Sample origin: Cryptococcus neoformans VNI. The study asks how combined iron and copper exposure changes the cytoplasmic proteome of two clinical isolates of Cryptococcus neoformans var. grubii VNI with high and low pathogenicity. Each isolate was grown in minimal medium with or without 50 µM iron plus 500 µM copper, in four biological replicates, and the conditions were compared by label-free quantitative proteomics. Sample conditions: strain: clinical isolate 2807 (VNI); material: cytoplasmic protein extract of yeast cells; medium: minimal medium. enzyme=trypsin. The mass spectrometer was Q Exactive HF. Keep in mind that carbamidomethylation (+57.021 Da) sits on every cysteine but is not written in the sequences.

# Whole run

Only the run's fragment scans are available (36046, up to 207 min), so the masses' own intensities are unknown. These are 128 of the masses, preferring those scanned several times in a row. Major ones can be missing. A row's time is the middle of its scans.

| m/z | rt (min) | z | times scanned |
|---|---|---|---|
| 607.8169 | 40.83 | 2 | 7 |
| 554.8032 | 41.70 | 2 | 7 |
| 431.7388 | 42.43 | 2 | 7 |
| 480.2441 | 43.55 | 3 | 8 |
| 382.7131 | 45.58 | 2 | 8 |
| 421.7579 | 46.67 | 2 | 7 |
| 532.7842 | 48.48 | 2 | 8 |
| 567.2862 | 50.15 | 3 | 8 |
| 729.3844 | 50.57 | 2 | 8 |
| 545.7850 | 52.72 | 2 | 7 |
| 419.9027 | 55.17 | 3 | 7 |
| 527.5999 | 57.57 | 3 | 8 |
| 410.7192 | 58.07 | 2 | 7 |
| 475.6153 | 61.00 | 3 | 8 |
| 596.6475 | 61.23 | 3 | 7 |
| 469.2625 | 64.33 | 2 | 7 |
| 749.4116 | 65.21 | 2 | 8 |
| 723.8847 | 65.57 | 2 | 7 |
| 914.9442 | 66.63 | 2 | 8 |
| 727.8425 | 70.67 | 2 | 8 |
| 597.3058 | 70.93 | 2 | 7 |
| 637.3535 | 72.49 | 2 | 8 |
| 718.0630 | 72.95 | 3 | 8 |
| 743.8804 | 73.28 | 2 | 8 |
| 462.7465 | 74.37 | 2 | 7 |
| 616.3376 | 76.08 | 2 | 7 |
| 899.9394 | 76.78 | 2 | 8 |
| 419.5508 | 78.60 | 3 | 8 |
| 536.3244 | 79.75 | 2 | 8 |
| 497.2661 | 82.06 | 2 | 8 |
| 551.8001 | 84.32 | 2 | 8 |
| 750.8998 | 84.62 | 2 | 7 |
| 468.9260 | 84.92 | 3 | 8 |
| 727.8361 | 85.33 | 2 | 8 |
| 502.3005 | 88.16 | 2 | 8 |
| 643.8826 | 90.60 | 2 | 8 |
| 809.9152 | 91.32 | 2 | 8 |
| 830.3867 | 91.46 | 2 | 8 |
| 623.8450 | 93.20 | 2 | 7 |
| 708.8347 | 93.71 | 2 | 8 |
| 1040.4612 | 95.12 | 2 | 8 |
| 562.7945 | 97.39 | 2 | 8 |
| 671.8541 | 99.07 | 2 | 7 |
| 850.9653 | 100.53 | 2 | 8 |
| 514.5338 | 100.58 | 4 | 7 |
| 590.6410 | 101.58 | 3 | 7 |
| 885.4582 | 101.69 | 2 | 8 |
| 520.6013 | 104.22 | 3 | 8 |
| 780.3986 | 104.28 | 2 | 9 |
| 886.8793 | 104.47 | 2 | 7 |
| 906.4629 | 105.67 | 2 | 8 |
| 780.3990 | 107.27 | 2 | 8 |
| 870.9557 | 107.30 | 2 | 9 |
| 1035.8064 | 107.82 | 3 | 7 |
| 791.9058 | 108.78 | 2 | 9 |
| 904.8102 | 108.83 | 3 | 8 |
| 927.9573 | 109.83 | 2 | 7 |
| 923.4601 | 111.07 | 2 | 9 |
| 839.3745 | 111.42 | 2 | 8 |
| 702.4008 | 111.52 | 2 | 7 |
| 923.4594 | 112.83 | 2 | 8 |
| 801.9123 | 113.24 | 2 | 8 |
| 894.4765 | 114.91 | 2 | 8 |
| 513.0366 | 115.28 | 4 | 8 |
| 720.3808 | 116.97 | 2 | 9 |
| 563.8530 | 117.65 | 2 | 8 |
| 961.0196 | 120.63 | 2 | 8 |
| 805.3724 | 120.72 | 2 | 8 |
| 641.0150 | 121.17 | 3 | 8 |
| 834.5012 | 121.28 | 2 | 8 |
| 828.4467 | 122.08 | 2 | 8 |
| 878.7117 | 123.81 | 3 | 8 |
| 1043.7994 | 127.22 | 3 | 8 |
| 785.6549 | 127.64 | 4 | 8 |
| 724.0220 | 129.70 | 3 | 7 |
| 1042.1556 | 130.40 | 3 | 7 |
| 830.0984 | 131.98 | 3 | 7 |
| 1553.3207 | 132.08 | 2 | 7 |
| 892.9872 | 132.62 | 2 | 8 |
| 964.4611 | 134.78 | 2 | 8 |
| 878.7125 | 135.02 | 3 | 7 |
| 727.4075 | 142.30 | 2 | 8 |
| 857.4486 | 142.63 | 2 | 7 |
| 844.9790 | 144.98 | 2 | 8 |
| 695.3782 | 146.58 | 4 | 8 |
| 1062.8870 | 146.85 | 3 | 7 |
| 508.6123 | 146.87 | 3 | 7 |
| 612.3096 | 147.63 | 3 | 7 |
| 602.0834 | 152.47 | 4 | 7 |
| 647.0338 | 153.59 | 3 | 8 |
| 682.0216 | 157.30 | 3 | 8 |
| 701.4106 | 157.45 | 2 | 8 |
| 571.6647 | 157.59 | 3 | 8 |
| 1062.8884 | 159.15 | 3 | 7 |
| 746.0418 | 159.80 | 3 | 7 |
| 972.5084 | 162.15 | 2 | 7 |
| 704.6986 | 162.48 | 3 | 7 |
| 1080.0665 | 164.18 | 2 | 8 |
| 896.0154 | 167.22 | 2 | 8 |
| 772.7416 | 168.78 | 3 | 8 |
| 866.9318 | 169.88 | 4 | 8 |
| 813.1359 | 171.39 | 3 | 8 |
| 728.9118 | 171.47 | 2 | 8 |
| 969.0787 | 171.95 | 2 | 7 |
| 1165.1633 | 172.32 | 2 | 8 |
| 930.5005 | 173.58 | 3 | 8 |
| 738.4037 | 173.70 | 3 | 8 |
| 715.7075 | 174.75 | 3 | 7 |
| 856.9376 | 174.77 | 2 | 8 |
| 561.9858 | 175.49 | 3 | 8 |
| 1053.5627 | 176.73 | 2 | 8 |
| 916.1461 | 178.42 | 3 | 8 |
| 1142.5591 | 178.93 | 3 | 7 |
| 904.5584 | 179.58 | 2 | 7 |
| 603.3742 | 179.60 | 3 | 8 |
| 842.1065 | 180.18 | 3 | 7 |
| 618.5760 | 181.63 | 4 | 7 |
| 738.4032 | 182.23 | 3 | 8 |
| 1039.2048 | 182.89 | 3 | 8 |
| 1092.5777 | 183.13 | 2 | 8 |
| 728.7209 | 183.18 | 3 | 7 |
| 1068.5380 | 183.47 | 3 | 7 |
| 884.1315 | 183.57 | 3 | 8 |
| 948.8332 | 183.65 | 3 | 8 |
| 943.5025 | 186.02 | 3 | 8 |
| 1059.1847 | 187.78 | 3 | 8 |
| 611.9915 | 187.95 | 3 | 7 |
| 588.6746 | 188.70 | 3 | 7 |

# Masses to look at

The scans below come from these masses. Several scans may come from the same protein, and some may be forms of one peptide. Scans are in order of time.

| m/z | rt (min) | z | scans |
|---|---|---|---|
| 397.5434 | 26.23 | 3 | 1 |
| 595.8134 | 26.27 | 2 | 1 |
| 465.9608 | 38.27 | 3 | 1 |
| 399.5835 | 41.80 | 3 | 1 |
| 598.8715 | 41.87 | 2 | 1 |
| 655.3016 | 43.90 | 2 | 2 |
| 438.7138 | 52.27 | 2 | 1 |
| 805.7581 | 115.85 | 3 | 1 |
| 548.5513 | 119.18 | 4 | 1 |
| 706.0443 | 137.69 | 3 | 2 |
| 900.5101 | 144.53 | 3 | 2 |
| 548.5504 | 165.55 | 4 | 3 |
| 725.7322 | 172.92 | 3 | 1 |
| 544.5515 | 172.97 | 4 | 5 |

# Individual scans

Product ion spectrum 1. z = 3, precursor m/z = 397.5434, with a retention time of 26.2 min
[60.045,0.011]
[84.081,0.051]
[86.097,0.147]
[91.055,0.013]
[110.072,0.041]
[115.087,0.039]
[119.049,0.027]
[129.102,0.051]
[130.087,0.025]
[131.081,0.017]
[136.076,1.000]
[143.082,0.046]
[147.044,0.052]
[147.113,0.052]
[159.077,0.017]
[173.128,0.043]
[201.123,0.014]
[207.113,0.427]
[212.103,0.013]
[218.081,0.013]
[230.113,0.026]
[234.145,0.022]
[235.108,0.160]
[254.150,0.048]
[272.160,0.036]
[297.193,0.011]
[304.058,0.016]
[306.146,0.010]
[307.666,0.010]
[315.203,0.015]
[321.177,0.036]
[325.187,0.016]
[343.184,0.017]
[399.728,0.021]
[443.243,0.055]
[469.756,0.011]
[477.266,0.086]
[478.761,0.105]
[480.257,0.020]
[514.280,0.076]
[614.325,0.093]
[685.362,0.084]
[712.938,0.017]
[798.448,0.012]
Ions assigned: y(1)+ +K = 147.113 | y(2)+ +S = 234.145 | y(3)+ +S = 321.177 | y(5)+ +GV = 477.266 | y(6)+ +H = 614.325 | y(6)++ = 307.666 | y(7)+ +A = 685.362 | y(7)++ = 343.184 | y(8)+ +I = 798.448 | y(8)++ = 399.728 | y(9)++ +S = 443.243 | y(10)++ +A = 478.761 | y(11)++ +A = 514.280 | b(2)+ +YA = 235.108 | b(3)+ +A = 306.146 | y(1)-H2O+ = 129.102 | y(1)-NH3+ = 130.087 | y(10)-H2O++ = 469.756 | a(2)+ = 207.113 | int(AA-CO) = 115.087 | int(AS-CO) = 131.081 | int(AA) = 143.082 | int(AS) = 159.077 | int(SI-CO) = 173.128 | int(SI) = 201.123 | int(AAS-H2O) = 212.103 | int(AAS) = 230.113 | int(ASI-H2O) = 254.150 | int(ASI) = 272.160 | imm. S = 60.045 | imm. K-NH3 = 84.081 | imm. L/I = 86.097 | imm. H = 110.072 | imm. Y = 136.076
Ranking: {"YAASIAHGVSSK": "very strong, 99%"}
From: Large subunit ribosomal protein L32e (CNAG_06222, J9W2U5)

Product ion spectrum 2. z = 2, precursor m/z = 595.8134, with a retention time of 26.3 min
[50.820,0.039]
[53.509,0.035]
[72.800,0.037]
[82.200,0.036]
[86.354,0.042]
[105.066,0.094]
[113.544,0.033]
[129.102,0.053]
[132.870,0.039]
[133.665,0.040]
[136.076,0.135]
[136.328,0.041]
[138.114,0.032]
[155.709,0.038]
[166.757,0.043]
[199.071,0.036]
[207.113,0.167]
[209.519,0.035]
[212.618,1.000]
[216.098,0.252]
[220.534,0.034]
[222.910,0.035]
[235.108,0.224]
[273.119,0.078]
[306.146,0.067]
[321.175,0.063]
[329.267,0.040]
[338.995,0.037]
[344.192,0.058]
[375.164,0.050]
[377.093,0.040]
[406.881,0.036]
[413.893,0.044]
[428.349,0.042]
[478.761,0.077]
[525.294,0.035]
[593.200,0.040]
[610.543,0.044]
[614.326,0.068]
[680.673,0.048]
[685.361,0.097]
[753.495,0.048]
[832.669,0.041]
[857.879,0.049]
Same neutral mass as scan 1, in a different charge state and at about the same time. Shared peaks include scan 1's b(2)+, b(3)+, y(3)+, y(6)+, y(7)+ and y(10)++.
Ions assigned: y(3)+ +SSK = 321.175 | y(6)+ +HGV = 614.326 | y(7)+ +A = 685.361 | y(10)++ +ASI = 478.761 | b(2)+ +YA = 235.108 | b(3)+ +A = 306.146 | y(1)-H2O+ = 129.102 | b(4)-H2O+ = 375.164 | a(2)+ = 207.113 | imm. Y = 136.076
Ranking: {"YAASIAHGVSSK": "strong, 90%"}
From: Large subunit ribosomal protein L32e (CNAG_06222, J9W2U5)

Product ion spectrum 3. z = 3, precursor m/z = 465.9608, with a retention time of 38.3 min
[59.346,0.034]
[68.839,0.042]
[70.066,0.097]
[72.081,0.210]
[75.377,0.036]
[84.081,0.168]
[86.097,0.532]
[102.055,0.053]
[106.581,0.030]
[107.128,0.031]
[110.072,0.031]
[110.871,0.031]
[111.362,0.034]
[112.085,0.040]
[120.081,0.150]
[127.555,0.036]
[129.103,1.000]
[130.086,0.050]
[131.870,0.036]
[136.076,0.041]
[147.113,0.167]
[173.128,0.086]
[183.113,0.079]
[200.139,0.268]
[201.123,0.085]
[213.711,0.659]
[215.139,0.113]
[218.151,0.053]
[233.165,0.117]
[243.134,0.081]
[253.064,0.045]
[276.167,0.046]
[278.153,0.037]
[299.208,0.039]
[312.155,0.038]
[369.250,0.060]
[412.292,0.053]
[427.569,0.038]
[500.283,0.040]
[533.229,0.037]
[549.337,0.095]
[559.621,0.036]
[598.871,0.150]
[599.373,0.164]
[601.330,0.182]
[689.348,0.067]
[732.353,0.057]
Ions assigned: y(1)+ +K = 147.113 | y(2)+ +A = 218.151 | y(5)+ +NPA = 500.283 | y(6)+ +T = 601.330 | y(11)++ = 549.337 | y(12)++ +V = 598.871 | b(2)+ +AK = 200.139 | b(3)+ +V = 299.208 | b(4)+ +L = 412.292 | y(1)-H2O+ = 129.103 | y(1)-NH3+ = 130.086 | y(2)-NH3+ = 201.123 | b(2)-NH3+ = 183.113 | int(VLGV) = 369.250 | imm. P = 70.066 | imm. V = 72.081 | imm. K-NH3 = 84.081 | imm. L/I = 86.097 | y(12)++ iso1 = 599.373
Ranking: {"AKVLGVKVTNPAAK": "very strong, 99%"}
From: Large subunit ribosomal protein L32e (CNAG_06222, J9W2U5)

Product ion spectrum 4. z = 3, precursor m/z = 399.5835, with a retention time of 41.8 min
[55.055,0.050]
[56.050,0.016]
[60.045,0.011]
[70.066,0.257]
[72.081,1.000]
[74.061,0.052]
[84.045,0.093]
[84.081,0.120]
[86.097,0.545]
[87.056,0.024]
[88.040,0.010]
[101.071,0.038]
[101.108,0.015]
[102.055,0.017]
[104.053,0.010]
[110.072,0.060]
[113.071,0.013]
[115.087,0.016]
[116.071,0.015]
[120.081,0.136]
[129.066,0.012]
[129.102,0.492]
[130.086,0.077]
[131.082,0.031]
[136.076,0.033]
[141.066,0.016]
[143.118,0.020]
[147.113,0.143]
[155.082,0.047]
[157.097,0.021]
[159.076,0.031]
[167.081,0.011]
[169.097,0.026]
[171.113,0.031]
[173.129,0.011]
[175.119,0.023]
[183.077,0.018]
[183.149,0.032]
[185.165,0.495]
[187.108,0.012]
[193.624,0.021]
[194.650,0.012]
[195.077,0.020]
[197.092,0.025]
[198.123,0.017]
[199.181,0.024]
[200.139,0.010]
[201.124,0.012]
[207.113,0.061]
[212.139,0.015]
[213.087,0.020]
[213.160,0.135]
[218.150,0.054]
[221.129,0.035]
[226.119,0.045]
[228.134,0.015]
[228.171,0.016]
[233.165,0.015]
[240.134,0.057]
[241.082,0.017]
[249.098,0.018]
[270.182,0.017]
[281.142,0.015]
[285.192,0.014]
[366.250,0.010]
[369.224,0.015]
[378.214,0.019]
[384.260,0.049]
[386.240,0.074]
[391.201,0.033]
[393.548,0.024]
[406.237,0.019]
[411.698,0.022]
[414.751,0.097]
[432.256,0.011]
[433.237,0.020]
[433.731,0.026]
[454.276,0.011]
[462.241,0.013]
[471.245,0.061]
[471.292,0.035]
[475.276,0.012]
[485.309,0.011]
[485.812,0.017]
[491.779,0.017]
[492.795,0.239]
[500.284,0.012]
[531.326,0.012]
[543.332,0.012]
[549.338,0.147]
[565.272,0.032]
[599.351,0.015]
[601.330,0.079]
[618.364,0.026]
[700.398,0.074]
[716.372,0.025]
Compared with scan 3, this peptide measures about 199.13 Da lighter. Recurring here: scan 3's y(1)+, y(2)+, y(5)+, y(6)+ and y(11)++. Moved by the same mass: that scan's b(4)+ to 213.160 (b(2)+ here).
Ions assigned: y(1)+ +K = 147.113 | y(1)++ = 74.061 | y(2)+ +A = 218.150 | y(4)+ +PA = 386.240 | y(4)++ = 193.624 | y(5)+ +N = 500.284 | y(6)+ +T = 601.330 | y(7)+ +V = 700.398 | y(8)++ +K = 414.751 | y(10)++ +GV = 492.795 | y(11)++ +L = 549.338 | b(2)+ +VL = 213.160 | b(3)+ +G = 270.182 | y(1)-H2O+ = 129.102 | y(1)-NH3+ = 130.086 | y(2)-H2O+ = 200.139 | y(2)-NH3+ = 201.124 | y(8)-NH3++ = 406.237 | a(2)+ = 185.165 | int(LG-CO) = 143.118 | int(GV) = 157.097 | int(PA) = 169.097 | int(LG) = 171.113 | int(VK) = 228.171 | int(PAA) = 240.134 | int(GVK) = 285.192 | int(GVKV) = 384.260 | imm. P = 70.066 | imm. V = 72.081 | imm. K-NH3 = 84.081 | imm. L/I = 86.097 | imm. N = 87.056 | imm. K = 101.108
Ranking: {"VLGVKVTNPAAK": "very strong, 99%"}
From: Large subunit ribosomal protein L32e (CNAG_06222, J9W2U5)

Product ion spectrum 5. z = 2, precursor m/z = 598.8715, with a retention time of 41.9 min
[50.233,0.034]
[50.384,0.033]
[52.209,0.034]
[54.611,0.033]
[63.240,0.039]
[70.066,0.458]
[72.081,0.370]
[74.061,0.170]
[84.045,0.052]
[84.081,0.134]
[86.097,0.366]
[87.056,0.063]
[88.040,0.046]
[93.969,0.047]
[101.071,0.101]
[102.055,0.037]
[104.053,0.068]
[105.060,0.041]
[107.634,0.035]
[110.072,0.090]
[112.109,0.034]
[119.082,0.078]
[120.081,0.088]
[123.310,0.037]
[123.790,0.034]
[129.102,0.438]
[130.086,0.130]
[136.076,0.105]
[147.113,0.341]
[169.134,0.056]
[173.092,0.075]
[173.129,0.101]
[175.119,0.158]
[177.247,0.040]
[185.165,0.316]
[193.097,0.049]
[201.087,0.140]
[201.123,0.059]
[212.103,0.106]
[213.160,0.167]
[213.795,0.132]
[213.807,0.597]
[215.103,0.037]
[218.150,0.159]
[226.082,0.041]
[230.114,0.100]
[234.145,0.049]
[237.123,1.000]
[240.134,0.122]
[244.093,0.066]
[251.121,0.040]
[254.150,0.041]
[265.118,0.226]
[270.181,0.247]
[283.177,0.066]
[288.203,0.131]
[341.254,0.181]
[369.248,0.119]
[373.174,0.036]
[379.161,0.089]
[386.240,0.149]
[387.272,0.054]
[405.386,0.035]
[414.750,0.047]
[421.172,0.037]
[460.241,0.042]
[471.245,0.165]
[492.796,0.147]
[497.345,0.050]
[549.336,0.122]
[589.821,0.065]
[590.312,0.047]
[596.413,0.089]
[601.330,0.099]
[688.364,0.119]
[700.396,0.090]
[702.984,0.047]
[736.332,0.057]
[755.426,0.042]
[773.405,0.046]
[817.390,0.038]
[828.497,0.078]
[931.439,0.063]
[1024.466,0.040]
The same neutral mass as scan 4, at another charge and at about the same time. The peaks in common include that scan's y(1)+, y(2)+, y(4)+, y(6)+, y(7)+, y(8)++, y(10)++ and y(11)++.
Ions assigned: y(1)+ +K = 147.113 | y(2)+ +A = 218.150 | y(4)+ +PA = 386.240 | y(6)+ +TN = 601.330 | y(7)+ +V = 700.396 | y(8)+ +K = 828.497 | y(8)++ = 414.750 | y(10)++ +GV = 492.796 | y(11)++ +L = 549.336 | b(2)+ +VL = 213.160 | b(3)+ +G = 270.181 | b(4)+ +V = 369.248 | b(5)+ +K = 497.345 | b(6)+ +V = 596.413 | y(1)-H2O+ = 129.102 | y(1)-NH3+ = 130.086 | y(2)-NH3+ = 201.123 | a(2)+ = 185.165 | a(4)+ = 341.254 | int(PAA) = 240.134 | imm. P = 70.066 | imm. V = 72.081 | imm. T = 74.061 | imm. K-NH3 = 84.081 | imm. L/I = 86.097 | imm. N = 87.056
Ranking: {"VLGVKVTNPAAK": "very strong, 99%"}
From: Large subunit ribosomal protein L32e (CNAG_06222, J9W2U5)

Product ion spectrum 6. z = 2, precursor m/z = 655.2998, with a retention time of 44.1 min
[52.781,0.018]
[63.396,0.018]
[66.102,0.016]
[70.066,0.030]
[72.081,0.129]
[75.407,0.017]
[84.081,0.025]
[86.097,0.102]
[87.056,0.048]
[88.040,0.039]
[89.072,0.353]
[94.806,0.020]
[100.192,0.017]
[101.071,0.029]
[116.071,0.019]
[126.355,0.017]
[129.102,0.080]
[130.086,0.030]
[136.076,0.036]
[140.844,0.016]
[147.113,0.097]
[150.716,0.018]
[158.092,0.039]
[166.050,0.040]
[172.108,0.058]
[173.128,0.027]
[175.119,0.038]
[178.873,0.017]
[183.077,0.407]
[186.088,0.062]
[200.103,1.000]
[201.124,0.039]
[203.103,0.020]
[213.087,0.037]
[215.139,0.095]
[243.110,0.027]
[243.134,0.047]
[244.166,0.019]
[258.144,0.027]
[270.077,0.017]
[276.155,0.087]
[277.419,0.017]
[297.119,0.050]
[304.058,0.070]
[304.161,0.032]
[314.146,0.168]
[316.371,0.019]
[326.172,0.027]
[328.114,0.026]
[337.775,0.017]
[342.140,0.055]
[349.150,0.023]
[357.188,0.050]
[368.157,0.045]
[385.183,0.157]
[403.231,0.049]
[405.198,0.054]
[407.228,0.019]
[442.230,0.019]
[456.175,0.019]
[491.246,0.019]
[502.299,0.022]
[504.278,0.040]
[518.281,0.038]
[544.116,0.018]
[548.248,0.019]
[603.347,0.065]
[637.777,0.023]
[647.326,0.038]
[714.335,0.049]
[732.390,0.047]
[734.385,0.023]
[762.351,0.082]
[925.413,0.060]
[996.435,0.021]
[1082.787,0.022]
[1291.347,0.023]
Ions assigned: y(1)+ +K = 147.113 | y(2)+ +E = 276.155 | y(3)+ +E = 405.198 | y(4)+ +L = 518.281 | y(5)+ +E = 647.326 | y(6)+ +D = 762.351 | y(7)+ +Y = 925.413 | b(2)+ +AQ = 200.103 | b(3)+ +N = 314.146 | b(4)+ +A = 385.183 | b(5)+ +Y = 548.248 | y(1)-H2O+ = 129.102 | y(1)-NH3+ = 130.086 | y(2)-H2O+ = 258.144 | b(2)-NH3+ = 183.077 | b(3)-NH3+ = 297.119 | b(4)-NH3+ = 368.157 | a(2)+ = 172.108 | a(4)+ = 357.188 | int(NA-CO) = 158.092 | int(NA) = 186.088 | int(EL-CO) = 215.139 | int(QN) = 243.110 | int(EL) = 243.134 | int(NAY) = 349.150 | imm. K-NH3 = 84.081 | imm. L/I = 86.097 | imm. N = 87.056 | imm. D = 88.040 | imm. Q = 101.071 | imm. Y = 136.076
Ranking: {"AQNAYDELEEK": "very strong, 99%"}
From: V-type proton ATPase subunit a (CNAG_01106, J9VTJ6)

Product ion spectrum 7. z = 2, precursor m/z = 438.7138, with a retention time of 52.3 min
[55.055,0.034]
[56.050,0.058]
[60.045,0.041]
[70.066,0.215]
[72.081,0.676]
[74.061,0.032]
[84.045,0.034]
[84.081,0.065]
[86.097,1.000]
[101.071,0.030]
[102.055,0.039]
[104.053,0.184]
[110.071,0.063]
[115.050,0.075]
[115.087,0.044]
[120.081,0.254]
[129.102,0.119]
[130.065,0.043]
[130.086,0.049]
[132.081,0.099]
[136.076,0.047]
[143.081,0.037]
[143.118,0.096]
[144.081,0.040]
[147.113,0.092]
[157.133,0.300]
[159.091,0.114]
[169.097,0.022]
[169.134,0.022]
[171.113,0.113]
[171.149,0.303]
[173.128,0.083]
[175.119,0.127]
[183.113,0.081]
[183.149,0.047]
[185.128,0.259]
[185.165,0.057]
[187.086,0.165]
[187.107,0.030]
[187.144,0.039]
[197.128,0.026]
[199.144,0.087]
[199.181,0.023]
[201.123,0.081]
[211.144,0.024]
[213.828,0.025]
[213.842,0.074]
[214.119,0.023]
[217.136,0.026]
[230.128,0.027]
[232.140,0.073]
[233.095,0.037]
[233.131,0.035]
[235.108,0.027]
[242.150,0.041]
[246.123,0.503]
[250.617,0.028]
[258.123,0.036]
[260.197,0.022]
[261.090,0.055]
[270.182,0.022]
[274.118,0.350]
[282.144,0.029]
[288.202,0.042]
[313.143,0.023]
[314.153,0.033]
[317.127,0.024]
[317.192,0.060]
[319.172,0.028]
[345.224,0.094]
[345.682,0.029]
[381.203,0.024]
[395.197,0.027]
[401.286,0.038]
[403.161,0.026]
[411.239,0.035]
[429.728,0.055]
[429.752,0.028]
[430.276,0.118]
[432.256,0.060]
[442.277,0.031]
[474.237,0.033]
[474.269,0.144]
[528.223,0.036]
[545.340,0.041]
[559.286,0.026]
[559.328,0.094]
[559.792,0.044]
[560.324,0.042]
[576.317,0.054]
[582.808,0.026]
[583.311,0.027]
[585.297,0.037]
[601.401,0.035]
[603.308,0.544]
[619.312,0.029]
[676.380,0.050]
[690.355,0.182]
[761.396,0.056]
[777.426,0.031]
Ions assigned: y(1)+ +R = 175.119 | y(2)+ +G = 232.140 | y(3)+ +L = 345.224 | y(4)+ +E = 474.269 | y(5)+ +E = 603.308 | y(6)++ +W = 395.197 | b(2)+ +SW = 274.118 | b(3)+ +E = 403.161 | y(5)-H2O+ = 585.297 | a(1)+ = 60.045 | a(2)+ = 246.123 | imm. E-H2O = 84.045 | imm. L/I = 86.097 | imm. E = 102.055 | imm. W = 159.091
Ranking: {"SWEELGR": "very strong, 99%"}
From: V-type proton ATPase subunit a (CNAG_01106, J9VTJ6)

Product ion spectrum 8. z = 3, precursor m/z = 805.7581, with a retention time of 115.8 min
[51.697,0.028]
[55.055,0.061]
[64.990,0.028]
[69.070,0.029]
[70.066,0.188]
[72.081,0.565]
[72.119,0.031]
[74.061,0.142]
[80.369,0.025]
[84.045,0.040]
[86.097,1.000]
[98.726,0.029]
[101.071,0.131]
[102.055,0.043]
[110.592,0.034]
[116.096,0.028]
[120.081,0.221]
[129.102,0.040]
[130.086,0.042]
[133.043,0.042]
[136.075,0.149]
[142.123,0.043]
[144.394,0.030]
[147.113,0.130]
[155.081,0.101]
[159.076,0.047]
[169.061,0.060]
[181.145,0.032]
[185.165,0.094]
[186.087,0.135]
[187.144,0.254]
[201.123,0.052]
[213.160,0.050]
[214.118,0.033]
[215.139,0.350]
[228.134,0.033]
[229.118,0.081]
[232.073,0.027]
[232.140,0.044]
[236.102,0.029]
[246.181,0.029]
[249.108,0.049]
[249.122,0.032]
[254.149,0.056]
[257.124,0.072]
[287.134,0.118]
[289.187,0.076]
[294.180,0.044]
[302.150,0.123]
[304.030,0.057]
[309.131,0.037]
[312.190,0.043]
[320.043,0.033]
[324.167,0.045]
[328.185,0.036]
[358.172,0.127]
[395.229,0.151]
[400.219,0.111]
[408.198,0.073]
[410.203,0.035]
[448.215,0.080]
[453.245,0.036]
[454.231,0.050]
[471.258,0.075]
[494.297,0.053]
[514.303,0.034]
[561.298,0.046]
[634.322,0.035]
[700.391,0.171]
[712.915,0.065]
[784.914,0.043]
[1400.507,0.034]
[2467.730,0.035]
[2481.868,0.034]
Ions assigned: -
Ranking: no confident match

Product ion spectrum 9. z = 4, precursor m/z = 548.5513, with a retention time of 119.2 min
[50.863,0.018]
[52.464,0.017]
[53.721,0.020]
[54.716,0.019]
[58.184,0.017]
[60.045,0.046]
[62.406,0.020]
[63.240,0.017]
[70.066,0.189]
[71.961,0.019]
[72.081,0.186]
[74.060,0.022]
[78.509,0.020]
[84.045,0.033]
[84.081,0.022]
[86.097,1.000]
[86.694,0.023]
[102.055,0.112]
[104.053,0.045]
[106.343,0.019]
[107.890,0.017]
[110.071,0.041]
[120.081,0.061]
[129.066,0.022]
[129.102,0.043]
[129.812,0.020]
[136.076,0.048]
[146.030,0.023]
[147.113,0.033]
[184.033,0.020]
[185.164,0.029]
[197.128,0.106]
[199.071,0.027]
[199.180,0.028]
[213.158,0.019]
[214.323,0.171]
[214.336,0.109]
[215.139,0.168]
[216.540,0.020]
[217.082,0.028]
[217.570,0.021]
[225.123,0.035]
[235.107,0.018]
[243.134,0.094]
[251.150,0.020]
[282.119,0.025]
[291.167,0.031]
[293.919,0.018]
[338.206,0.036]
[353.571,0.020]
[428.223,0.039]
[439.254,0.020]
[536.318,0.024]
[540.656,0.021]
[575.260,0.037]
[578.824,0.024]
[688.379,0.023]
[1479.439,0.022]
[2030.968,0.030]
Ions assigned: y(1)+ +K = 147.113 | y(1)++ = 74.060 | y(3)+ +SG = 291.167 | y(4)+ +H = 428.223 | y(5)+ +M[Oxidation] = 575.260 | y(10)++ = 578.824 | b(2)+ +EL = 243.134 | y(1)-H2O+ = 129.102 | b(2)-H2O+ = 225.123 | b(3)-H2O+ = 338.206 | b(6)-H2O+ = 688.379 | a(1)+ = 102.055 | a(2)+ = 215.139 | int(LV-CO) = 185.164 | int(SE-H2O) = 199.071 | int(LV) = 213.158 | int(SE) = 217.082 | int(HSG) = 282.119 | imm. S = 60.045 | imm. V = 72.081 | imm. E-H2O = 84.045 | imm. K-NH3 = 84.081 | imm. L/I = 86.097 | imm. M = 104.053 | imm. H = 110.071
Ranking: {"ELLVHNLSELELLLM[Oxidation]HSGK": "strong, 90%"}
From: Large subunit ribosomal protein L32e (CNAG_06222, J9W2U5)

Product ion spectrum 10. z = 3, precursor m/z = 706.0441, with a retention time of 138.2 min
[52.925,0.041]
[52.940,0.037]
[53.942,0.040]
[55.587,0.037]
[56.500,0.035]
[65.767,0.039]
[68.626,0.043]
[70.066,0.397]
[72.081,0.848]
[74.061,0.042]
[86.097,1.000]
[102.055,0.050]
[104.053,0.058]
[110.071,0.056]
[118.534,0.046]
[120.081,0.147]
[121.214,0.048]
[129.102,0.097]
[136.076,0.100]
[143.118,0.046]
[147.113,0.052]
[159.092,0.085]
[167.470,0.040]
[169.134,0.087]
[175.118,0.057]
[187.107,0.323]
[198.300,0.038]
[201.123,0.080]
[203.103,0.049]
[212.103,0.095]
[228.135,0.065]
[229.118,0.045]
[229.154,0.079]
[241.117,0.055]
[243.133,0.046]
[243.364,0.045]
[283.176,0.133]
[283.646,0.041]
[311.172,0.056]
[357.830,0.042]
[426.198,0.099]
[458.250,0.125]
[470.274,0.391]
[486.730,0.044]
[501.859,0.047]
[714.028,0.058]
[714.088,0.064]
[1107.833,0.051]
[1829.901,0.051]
Ions assigned: -
Ranking: no peptide assigned

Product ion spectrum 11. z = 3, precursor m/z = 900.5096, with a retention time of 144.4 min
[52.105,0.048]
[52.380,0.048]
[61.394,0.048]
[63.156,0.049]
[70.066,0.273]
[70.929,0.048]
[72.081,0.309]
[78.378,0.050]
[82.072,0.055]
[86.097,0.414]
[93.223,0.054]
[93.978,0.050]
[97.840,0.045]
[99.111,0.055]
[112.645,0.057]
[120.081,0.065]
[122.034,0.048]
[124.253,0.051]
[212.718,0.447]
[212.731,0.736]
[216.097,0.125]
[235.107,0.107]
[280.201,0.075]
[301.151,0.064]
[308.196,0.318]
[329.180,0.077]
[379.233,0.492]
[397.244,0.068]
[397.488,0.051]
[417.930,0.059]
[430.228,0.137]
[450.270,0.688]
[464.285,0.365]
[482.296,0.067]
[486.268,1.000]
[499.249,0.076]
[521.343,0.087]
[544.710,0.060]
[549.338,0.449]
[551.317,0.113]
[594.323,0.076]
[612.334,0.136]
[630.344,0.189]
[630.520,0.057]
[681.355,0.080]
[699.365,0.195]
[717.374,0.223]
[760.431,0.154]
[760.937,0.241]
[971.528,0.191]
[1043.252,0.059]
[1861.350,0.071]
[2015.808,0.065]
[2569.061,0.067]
Ions assigned: y(9)+ = 971.528 | y(9)++ = 486.268 | y(15)++ = 760.431 | b(2)+ +SQ = 216.097 | b(3)+ +L = 329.180 | b(4)+ +T = 430.228 | b(6)+ +SL = 630.344 | b(7)+ +S = 717.374 | b(5)-H2O+ = 499.249 | b(6)-H2O+ = 612.334 | b(7)-H2O+ = 699.365 | int(PPL) = 308.196 | int(PPLA) = 379.233 | int(PPLAA) = 450.270 | int(PPLGV) = 464.285 | int(PPLAAV) = 549.338 | imm. P = 70.066 | imm. V = 72.081 | imm. L/I = 86.097 | imm. F = 120.081 | y(15)++ iso1 = 760.937
Ranking: {"SQLTSLSPPLGVPPLAAVPPFTTVGPR": "strong, 90%"}
From: V-type proton ATPase subunit a (CNAG_01106, J9VTJ6)

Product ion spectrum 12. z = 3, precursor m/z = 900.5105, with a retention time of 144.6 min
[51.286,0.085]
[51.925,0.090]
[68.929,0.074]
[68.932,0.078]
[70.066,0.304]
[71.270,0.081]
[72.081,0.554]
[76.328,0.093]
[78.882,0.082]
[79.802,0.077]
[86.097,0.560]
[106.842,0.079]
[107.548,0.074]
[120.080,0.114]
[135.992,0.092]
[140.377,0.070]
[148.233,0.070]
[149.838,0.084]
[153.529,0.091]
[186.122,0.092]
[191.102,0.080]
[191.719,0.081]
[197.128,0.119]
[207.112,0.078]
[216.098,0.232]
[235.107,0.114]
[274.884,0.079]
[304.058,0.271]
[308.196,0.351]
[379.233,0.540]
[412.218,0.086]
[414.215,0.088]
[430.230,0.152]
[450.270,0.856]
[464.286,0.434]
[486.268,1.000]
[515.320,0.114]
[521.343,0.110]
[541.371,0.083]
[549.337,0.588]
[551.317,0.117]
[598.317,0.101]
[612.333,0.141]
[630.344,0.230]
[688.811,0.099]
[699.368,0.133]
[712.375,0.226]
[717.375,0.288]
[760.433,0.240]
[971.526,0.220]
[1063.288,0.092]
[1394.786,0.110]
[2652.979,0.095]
The same precursor as scan 11 and at about the same time. Recurring here: scan 11's b(2)+, b(4)+, b(6)+, b(7)+, y(9)+, y(9)++ and y(15)++.
Ions assigned: y(9)+ = 971.526 | y(9)++ = 486.268 | y(15)++ = 760.433 | b(2)+ +SQ = 216.098 | b(4)+ +LT = 430.230 | b(6)+ +SL = 630.344 | b(7)+ +S = 717.375 | b(4)-H2O+ = 412.218 | b(6)-H2O+ = 612.333 | b(7)-H2O+ = 699.368 | int(VP) = 197.128 | int(PPL) = 308.196 | int(PPLA) = 379.233 | int(PPLAA) = 450.270 | int(PPLGV) = 464.286 | int(PPLAAV) = 549.337 | imm. P = 70.066 | imm. V = 72.081 | imm. L/I = 86.097 | imm. F = 120.080
Ranking: {"SQLTSLSPPLGVPPLAAVPPFTTVGPR": "weak, 60%"}
From: V-type proton ATPase subunit a (CNAG_01106, J9VTJ6), if the peptide is right

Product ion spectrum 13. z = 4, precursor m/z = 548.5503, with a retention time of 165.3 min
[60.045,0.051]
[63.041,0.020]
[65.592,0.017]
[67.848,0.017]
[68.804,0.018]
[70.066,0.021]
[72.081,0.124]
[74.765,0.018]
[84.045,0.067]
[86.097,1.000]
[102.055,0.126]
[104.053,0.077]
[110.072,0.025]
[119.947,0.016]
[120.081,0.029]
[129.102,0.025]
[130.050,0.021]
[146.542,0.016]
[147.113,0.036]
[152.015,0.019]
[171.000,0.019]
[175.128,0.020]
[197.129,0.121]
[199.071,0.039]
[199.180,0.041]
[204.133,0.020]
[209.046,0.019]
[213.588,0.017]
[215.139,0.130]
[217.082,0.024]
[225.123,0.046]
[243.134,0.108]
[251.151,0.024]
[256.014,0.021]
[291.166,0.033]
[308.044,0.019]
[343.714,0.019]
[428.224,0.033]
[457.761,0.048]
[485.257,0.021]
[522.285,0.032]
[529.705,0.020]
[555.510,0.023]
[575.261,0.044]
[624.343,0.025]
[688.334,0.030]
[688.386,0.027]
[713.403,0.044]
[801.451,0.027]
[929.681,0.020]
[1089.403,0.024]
The same precursor as scan 9, but 46 min later. The peaks in common include scan 9's b(2)+, y(1)+, y(3)+, y(4)+ and y(5)+.
Ions assigned: y(1)+ +K = 147.113 | y(2)+ +G = 204.133 | y(3)+ +S = 291.166 | y(4)+ +H = 428.224 | y(5)+ +M[Oxidation] = 575.261 | y(6)+ +L = 688.334 | y(8)++ +LL = 457.761 | y(9)++ +E = 522.285 | b(2)+ +EL = 243.134 | y(1)-H2O+ = 129.102 | y(6)-CH4SO+ = 624.343 | b(2)-H2O+ = 225.123 | b(6)-H2O+ = 688.386 | b(7)-H2O+ = 801.451 | a(1)+ = 102.055 | a(2)+ = 215.139 | int(SE-H2O) = 199.071 | int(SE) = 217.082 | int(ELEL) = 485.257 | imm. S = 60.045 | imm. V = 72.081 | imm. E-H2O = 84.045 | imm. L/I = 86.097 | imm. M = 104.053 | imm. H = 110.072
Ranking: {"ELLVHNLSELELLLM[Oxidation]HSGK": "very strong, 99%"}
From: Large subunit ribosomal protein L32e (CNAG_06222, J9W2U5)

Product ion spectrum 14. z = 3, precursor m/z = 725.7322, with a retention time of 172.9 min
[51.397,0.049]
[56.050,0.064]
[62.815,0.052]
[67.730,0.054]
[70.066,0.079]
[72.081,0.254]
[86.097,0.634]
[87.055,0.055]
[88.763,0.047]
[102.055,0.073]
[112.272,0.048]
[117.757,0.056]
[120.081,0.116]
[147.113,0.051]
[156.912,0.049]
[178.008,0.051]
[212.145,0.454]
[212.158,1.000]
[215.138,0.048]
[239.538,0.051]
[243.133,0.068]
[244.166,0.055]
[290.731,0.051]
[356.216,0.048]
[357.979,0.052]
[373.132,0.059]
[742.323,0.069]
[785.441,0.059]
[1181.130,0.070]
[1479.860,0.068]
Ions assigned: y(1)+ +K = 147.113 | y(7)+ = 785.441 | b(2)+ +EL = 243.133 | b(3)+ +L = 356.216 | a(1)+ = 102.055 | a(2)+ = 215.138 | imm. V = 72.081 | imm. L/I = 86.097 | imm. N = 87.055
Ranking: {"ELLVHNLSELELLLMHSGK": "weak, 60%"}
From: Large subunit ribosomal protein L32e (CNAG_06222, J9W2U5), if the peptide is right

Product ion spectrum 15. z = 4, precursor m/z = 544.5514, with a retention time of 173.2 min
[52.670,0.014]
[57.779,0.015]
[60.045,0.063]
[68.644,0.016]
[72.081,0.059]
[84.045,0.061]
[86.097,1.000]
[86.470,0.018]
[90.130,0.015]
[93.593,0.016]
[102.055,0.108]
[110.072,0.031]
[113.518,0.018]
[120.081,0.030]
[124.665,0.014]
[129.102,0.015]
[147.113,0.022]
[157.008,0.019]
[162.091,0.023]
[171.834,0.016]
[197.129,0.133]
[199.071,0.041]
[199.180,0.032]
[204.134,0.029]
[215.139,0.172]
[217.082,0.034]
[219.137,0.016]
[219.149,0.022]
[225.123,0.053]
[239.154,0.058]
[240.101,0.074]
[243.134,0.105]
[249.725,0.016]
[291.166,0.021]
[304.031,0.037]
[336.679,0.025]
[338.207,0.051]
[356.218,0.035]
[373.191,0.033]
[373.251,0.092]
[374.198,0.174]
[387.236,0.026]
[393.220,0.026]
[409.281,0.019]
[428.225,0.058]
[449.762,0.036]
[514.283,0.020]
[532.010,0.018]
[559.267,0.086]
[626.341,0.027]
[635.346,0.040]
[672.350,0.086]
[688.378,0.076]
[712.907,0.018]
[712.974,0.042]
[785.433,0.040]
Relative to scan 13, this peptide measures about 16.00 Da lighter. The peaks in common include that scan's b(2)+, y(1)+, y(2)+, y(3)+ and y(4)+. Moved by the same mass, divided by the ion's charge: that scan's y(5)+ to 559.267, y(6)+ to 672.350, y(8)++ to 449.762, y(9)++ to 514.283.
Ions assigned: y(1)+ +K = 147.113 | y(2)+ +G = 204.134 | y(3)+ +S = 291.166 | y(4)+ +H = 428.225 | y(5)+ +M = 559.267 | y(6)+ +L = 672.350 | y(6)++ = 336.679 | y(7)+ +L = 785.433 | y(7)++ = 393.220 | y(8)++ +L = 449.762 | y(9)++ +E = 514.283 | y(11)++ +EL = 635.346 | b(2)+ +EL = 243.134 | b(3)+ +L = 356.218 | y(1)-H2O+ = 129.102 | y(11)-H2O++ = 626.341 | b(2)-H2O+ = 225.123 | b(3)-H2O+ = 338.207 | b(6)-H2O+ = 688.378 | a(1)+ = 102.055 | a(2)+ = 215.139 | int(SE-H2O) = 199.071 | int(SE) = 217.082 | imm. S = 60.045 | imm. V = 72.081 | imm. E-H2O = 84.045 | imm. L/I = 86.097 | imm. H = 110.072
Ranking: {"ELLVHNLSELELLLMHSGK": "very strong, 99%"}
From: Large subunit ribosomal protein L32e (CNAG_06222, J9W2U5)

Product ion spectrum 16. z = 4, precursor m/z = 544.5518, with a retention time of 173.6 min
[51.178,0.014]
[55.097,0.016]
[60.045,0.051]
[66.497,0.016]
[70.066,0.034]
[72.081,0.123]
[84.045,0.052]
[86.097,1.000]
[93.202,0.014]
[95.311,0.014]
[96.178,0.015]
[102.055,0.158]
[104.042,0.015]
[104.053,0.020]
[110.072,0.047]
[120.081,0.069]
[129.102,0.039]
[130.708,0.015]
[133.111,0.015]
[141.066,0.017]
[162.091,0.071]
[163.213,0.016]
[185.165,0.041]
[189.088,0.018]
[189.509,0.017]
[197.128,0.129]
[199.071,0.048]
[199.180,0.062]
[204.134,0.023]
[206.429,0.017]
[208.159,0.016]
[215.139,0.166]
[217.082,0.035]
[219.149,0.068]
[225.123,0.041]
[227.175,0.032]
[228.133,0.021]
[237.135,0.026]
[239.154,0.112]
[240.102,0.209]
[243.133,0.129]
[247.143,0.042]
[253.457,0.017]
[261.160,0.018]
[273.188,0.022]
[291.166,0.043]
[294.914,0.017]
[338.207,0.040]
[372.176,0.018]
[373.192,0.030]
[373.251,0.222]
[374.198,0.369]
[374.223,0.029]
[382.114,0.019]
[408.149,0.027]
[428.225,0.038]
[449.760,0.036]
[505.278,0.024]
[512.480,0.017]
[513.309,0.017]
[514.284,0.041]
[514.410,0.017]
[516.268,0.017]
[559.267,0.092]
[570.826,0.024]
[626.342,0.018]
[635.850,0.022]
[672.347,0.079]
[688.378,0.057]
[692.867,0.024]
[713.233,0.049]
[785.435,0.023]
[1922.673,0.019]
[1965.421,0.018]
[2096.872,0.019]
Same precursor as scan 15 and at about the same time. Recurring here: that scan's y(2)+, y(3)+, y(4)+, y(5)+, y(6)+, y(7)+, y(8)++ and y(9)++.
Ions assigned: y(2)+ +GK = 204.134 | y(3)+ +S = 291.166 | y(4)+ +H = 428.225 | y(5)+ +M = 559.267 | y(6)+ +L = 672.347 | y(7)+ +L = 785.435 | y(8)++ +L = 449.760 | y(9)++ +E = 514.284 | y(10)++ +L = 570.826 | b(2)+ +EL = 243.133 | y(1)-H2O+ = 129.102 | y(9)-H2O++ = 505.278 | y(11)-H2O++ = 626.342 | b(2)-H2O+ = 225.123 | b(3)-H2O+ = 338.207 | b(6)-H2O+ = 688.378 | a(1)+ = 102.055 | a(2)+ = 215.139 | int(SE-CO) = 189.088 | int(SE-H2O) = 199.071 | int(LL-CO) = 199.180 | int(SE) = 217.082 | int(LL) = 227.175 | int(NL) = 228.133 | int(VH) = 237.135 | int(ELE) = 372.176 | imm. S = 60.045 | imm. V = 72.081 | imm. E-H2O = 84.045 | imm. L/I = 86.097 | imm. M = 104.053 | imm. H = 110.072
Ranking: {"ELLVHNLSELELLLMHSGK": "very strong, 99%"}
From: Large subunit ribosomal protein L32e (CNAG_06222, J9W2U5)

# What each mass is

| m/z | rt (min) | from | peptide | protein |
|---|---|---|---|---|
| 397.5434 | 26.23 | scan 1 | YAASIAHGVSSK | Large subunit ribosomal protein L32e (J9W2U5) |
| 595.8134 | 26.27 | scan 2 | YAASIAHGVSSK | Large subunit ribosomal protein L32e (J9W2U5) |
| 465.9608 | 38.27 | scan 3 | AKVLGVKVTNPAAK | Large subunit ribosomal protein L32e (J9W2U5) |
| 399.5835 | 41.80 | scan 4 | VLGVKVTNPAAK | Large subunit ribosomal protein L32e (J9W2U5) |
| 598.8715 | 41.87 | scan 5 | VLGVKVTNPAAK | Large subunit ribosomal protein L32e (J9W2U5) |
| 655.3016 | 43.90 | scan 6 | AQNAYDELEEK | V-type proton ATPase subunit a (J9VTJ6) |
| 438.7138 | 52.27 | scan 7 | SWEELGR | V-type proton ATPase subunit a (J9VTJ6) |
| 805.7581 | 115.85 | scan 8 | unknown | - |
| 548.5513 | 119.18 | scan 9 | ELLVHNLSELELLLM[Oxidation]HSGK | Large subunit ribosomal protein L32e (J9W2U5) |
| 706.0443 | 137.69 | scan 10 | unknown | - |
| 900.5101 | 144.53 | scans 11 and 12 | SQLTSLSPPLGVPPLAAVPPFTTVGPR | V-type proton ATPase subunit a (J9VTJ6) |
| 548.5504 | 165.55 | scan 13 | ELLVHNLSELELLLM[Oxidation]HSGK | Large subunit ribosomal protein L32e (J9W2U5) |
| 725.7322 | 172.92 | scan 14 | ELLVHNLSELELLLMHSGK (uncertain) | Large subunit ribosomal protein L32e (J9W2U5), if the peptide is right |
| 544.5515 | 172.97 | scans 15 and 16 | ELLVHNLSELELLLMHSGK | Large subunit ribosomal protein L32e (J9W2U5) |

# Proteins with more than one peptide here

- Scans 1, 2, 3, 4, 5, 9, 13, 15 and 16: 4 peptides of Large subunit ribosomal protein L32e (CNAG_06222, J9W2U5). These scans cover residues 71-101 and 110-123 of its 129 residues. Scan 14 may belong here too.
- Scans 6, 7 and 11: 3 peptides of V-type proton ATPase subunit a (CNAG_01106, J9VTJ6). These scans cover residues 74-111 and 125-131 of its 849 residues. Scan 12 may belong here too.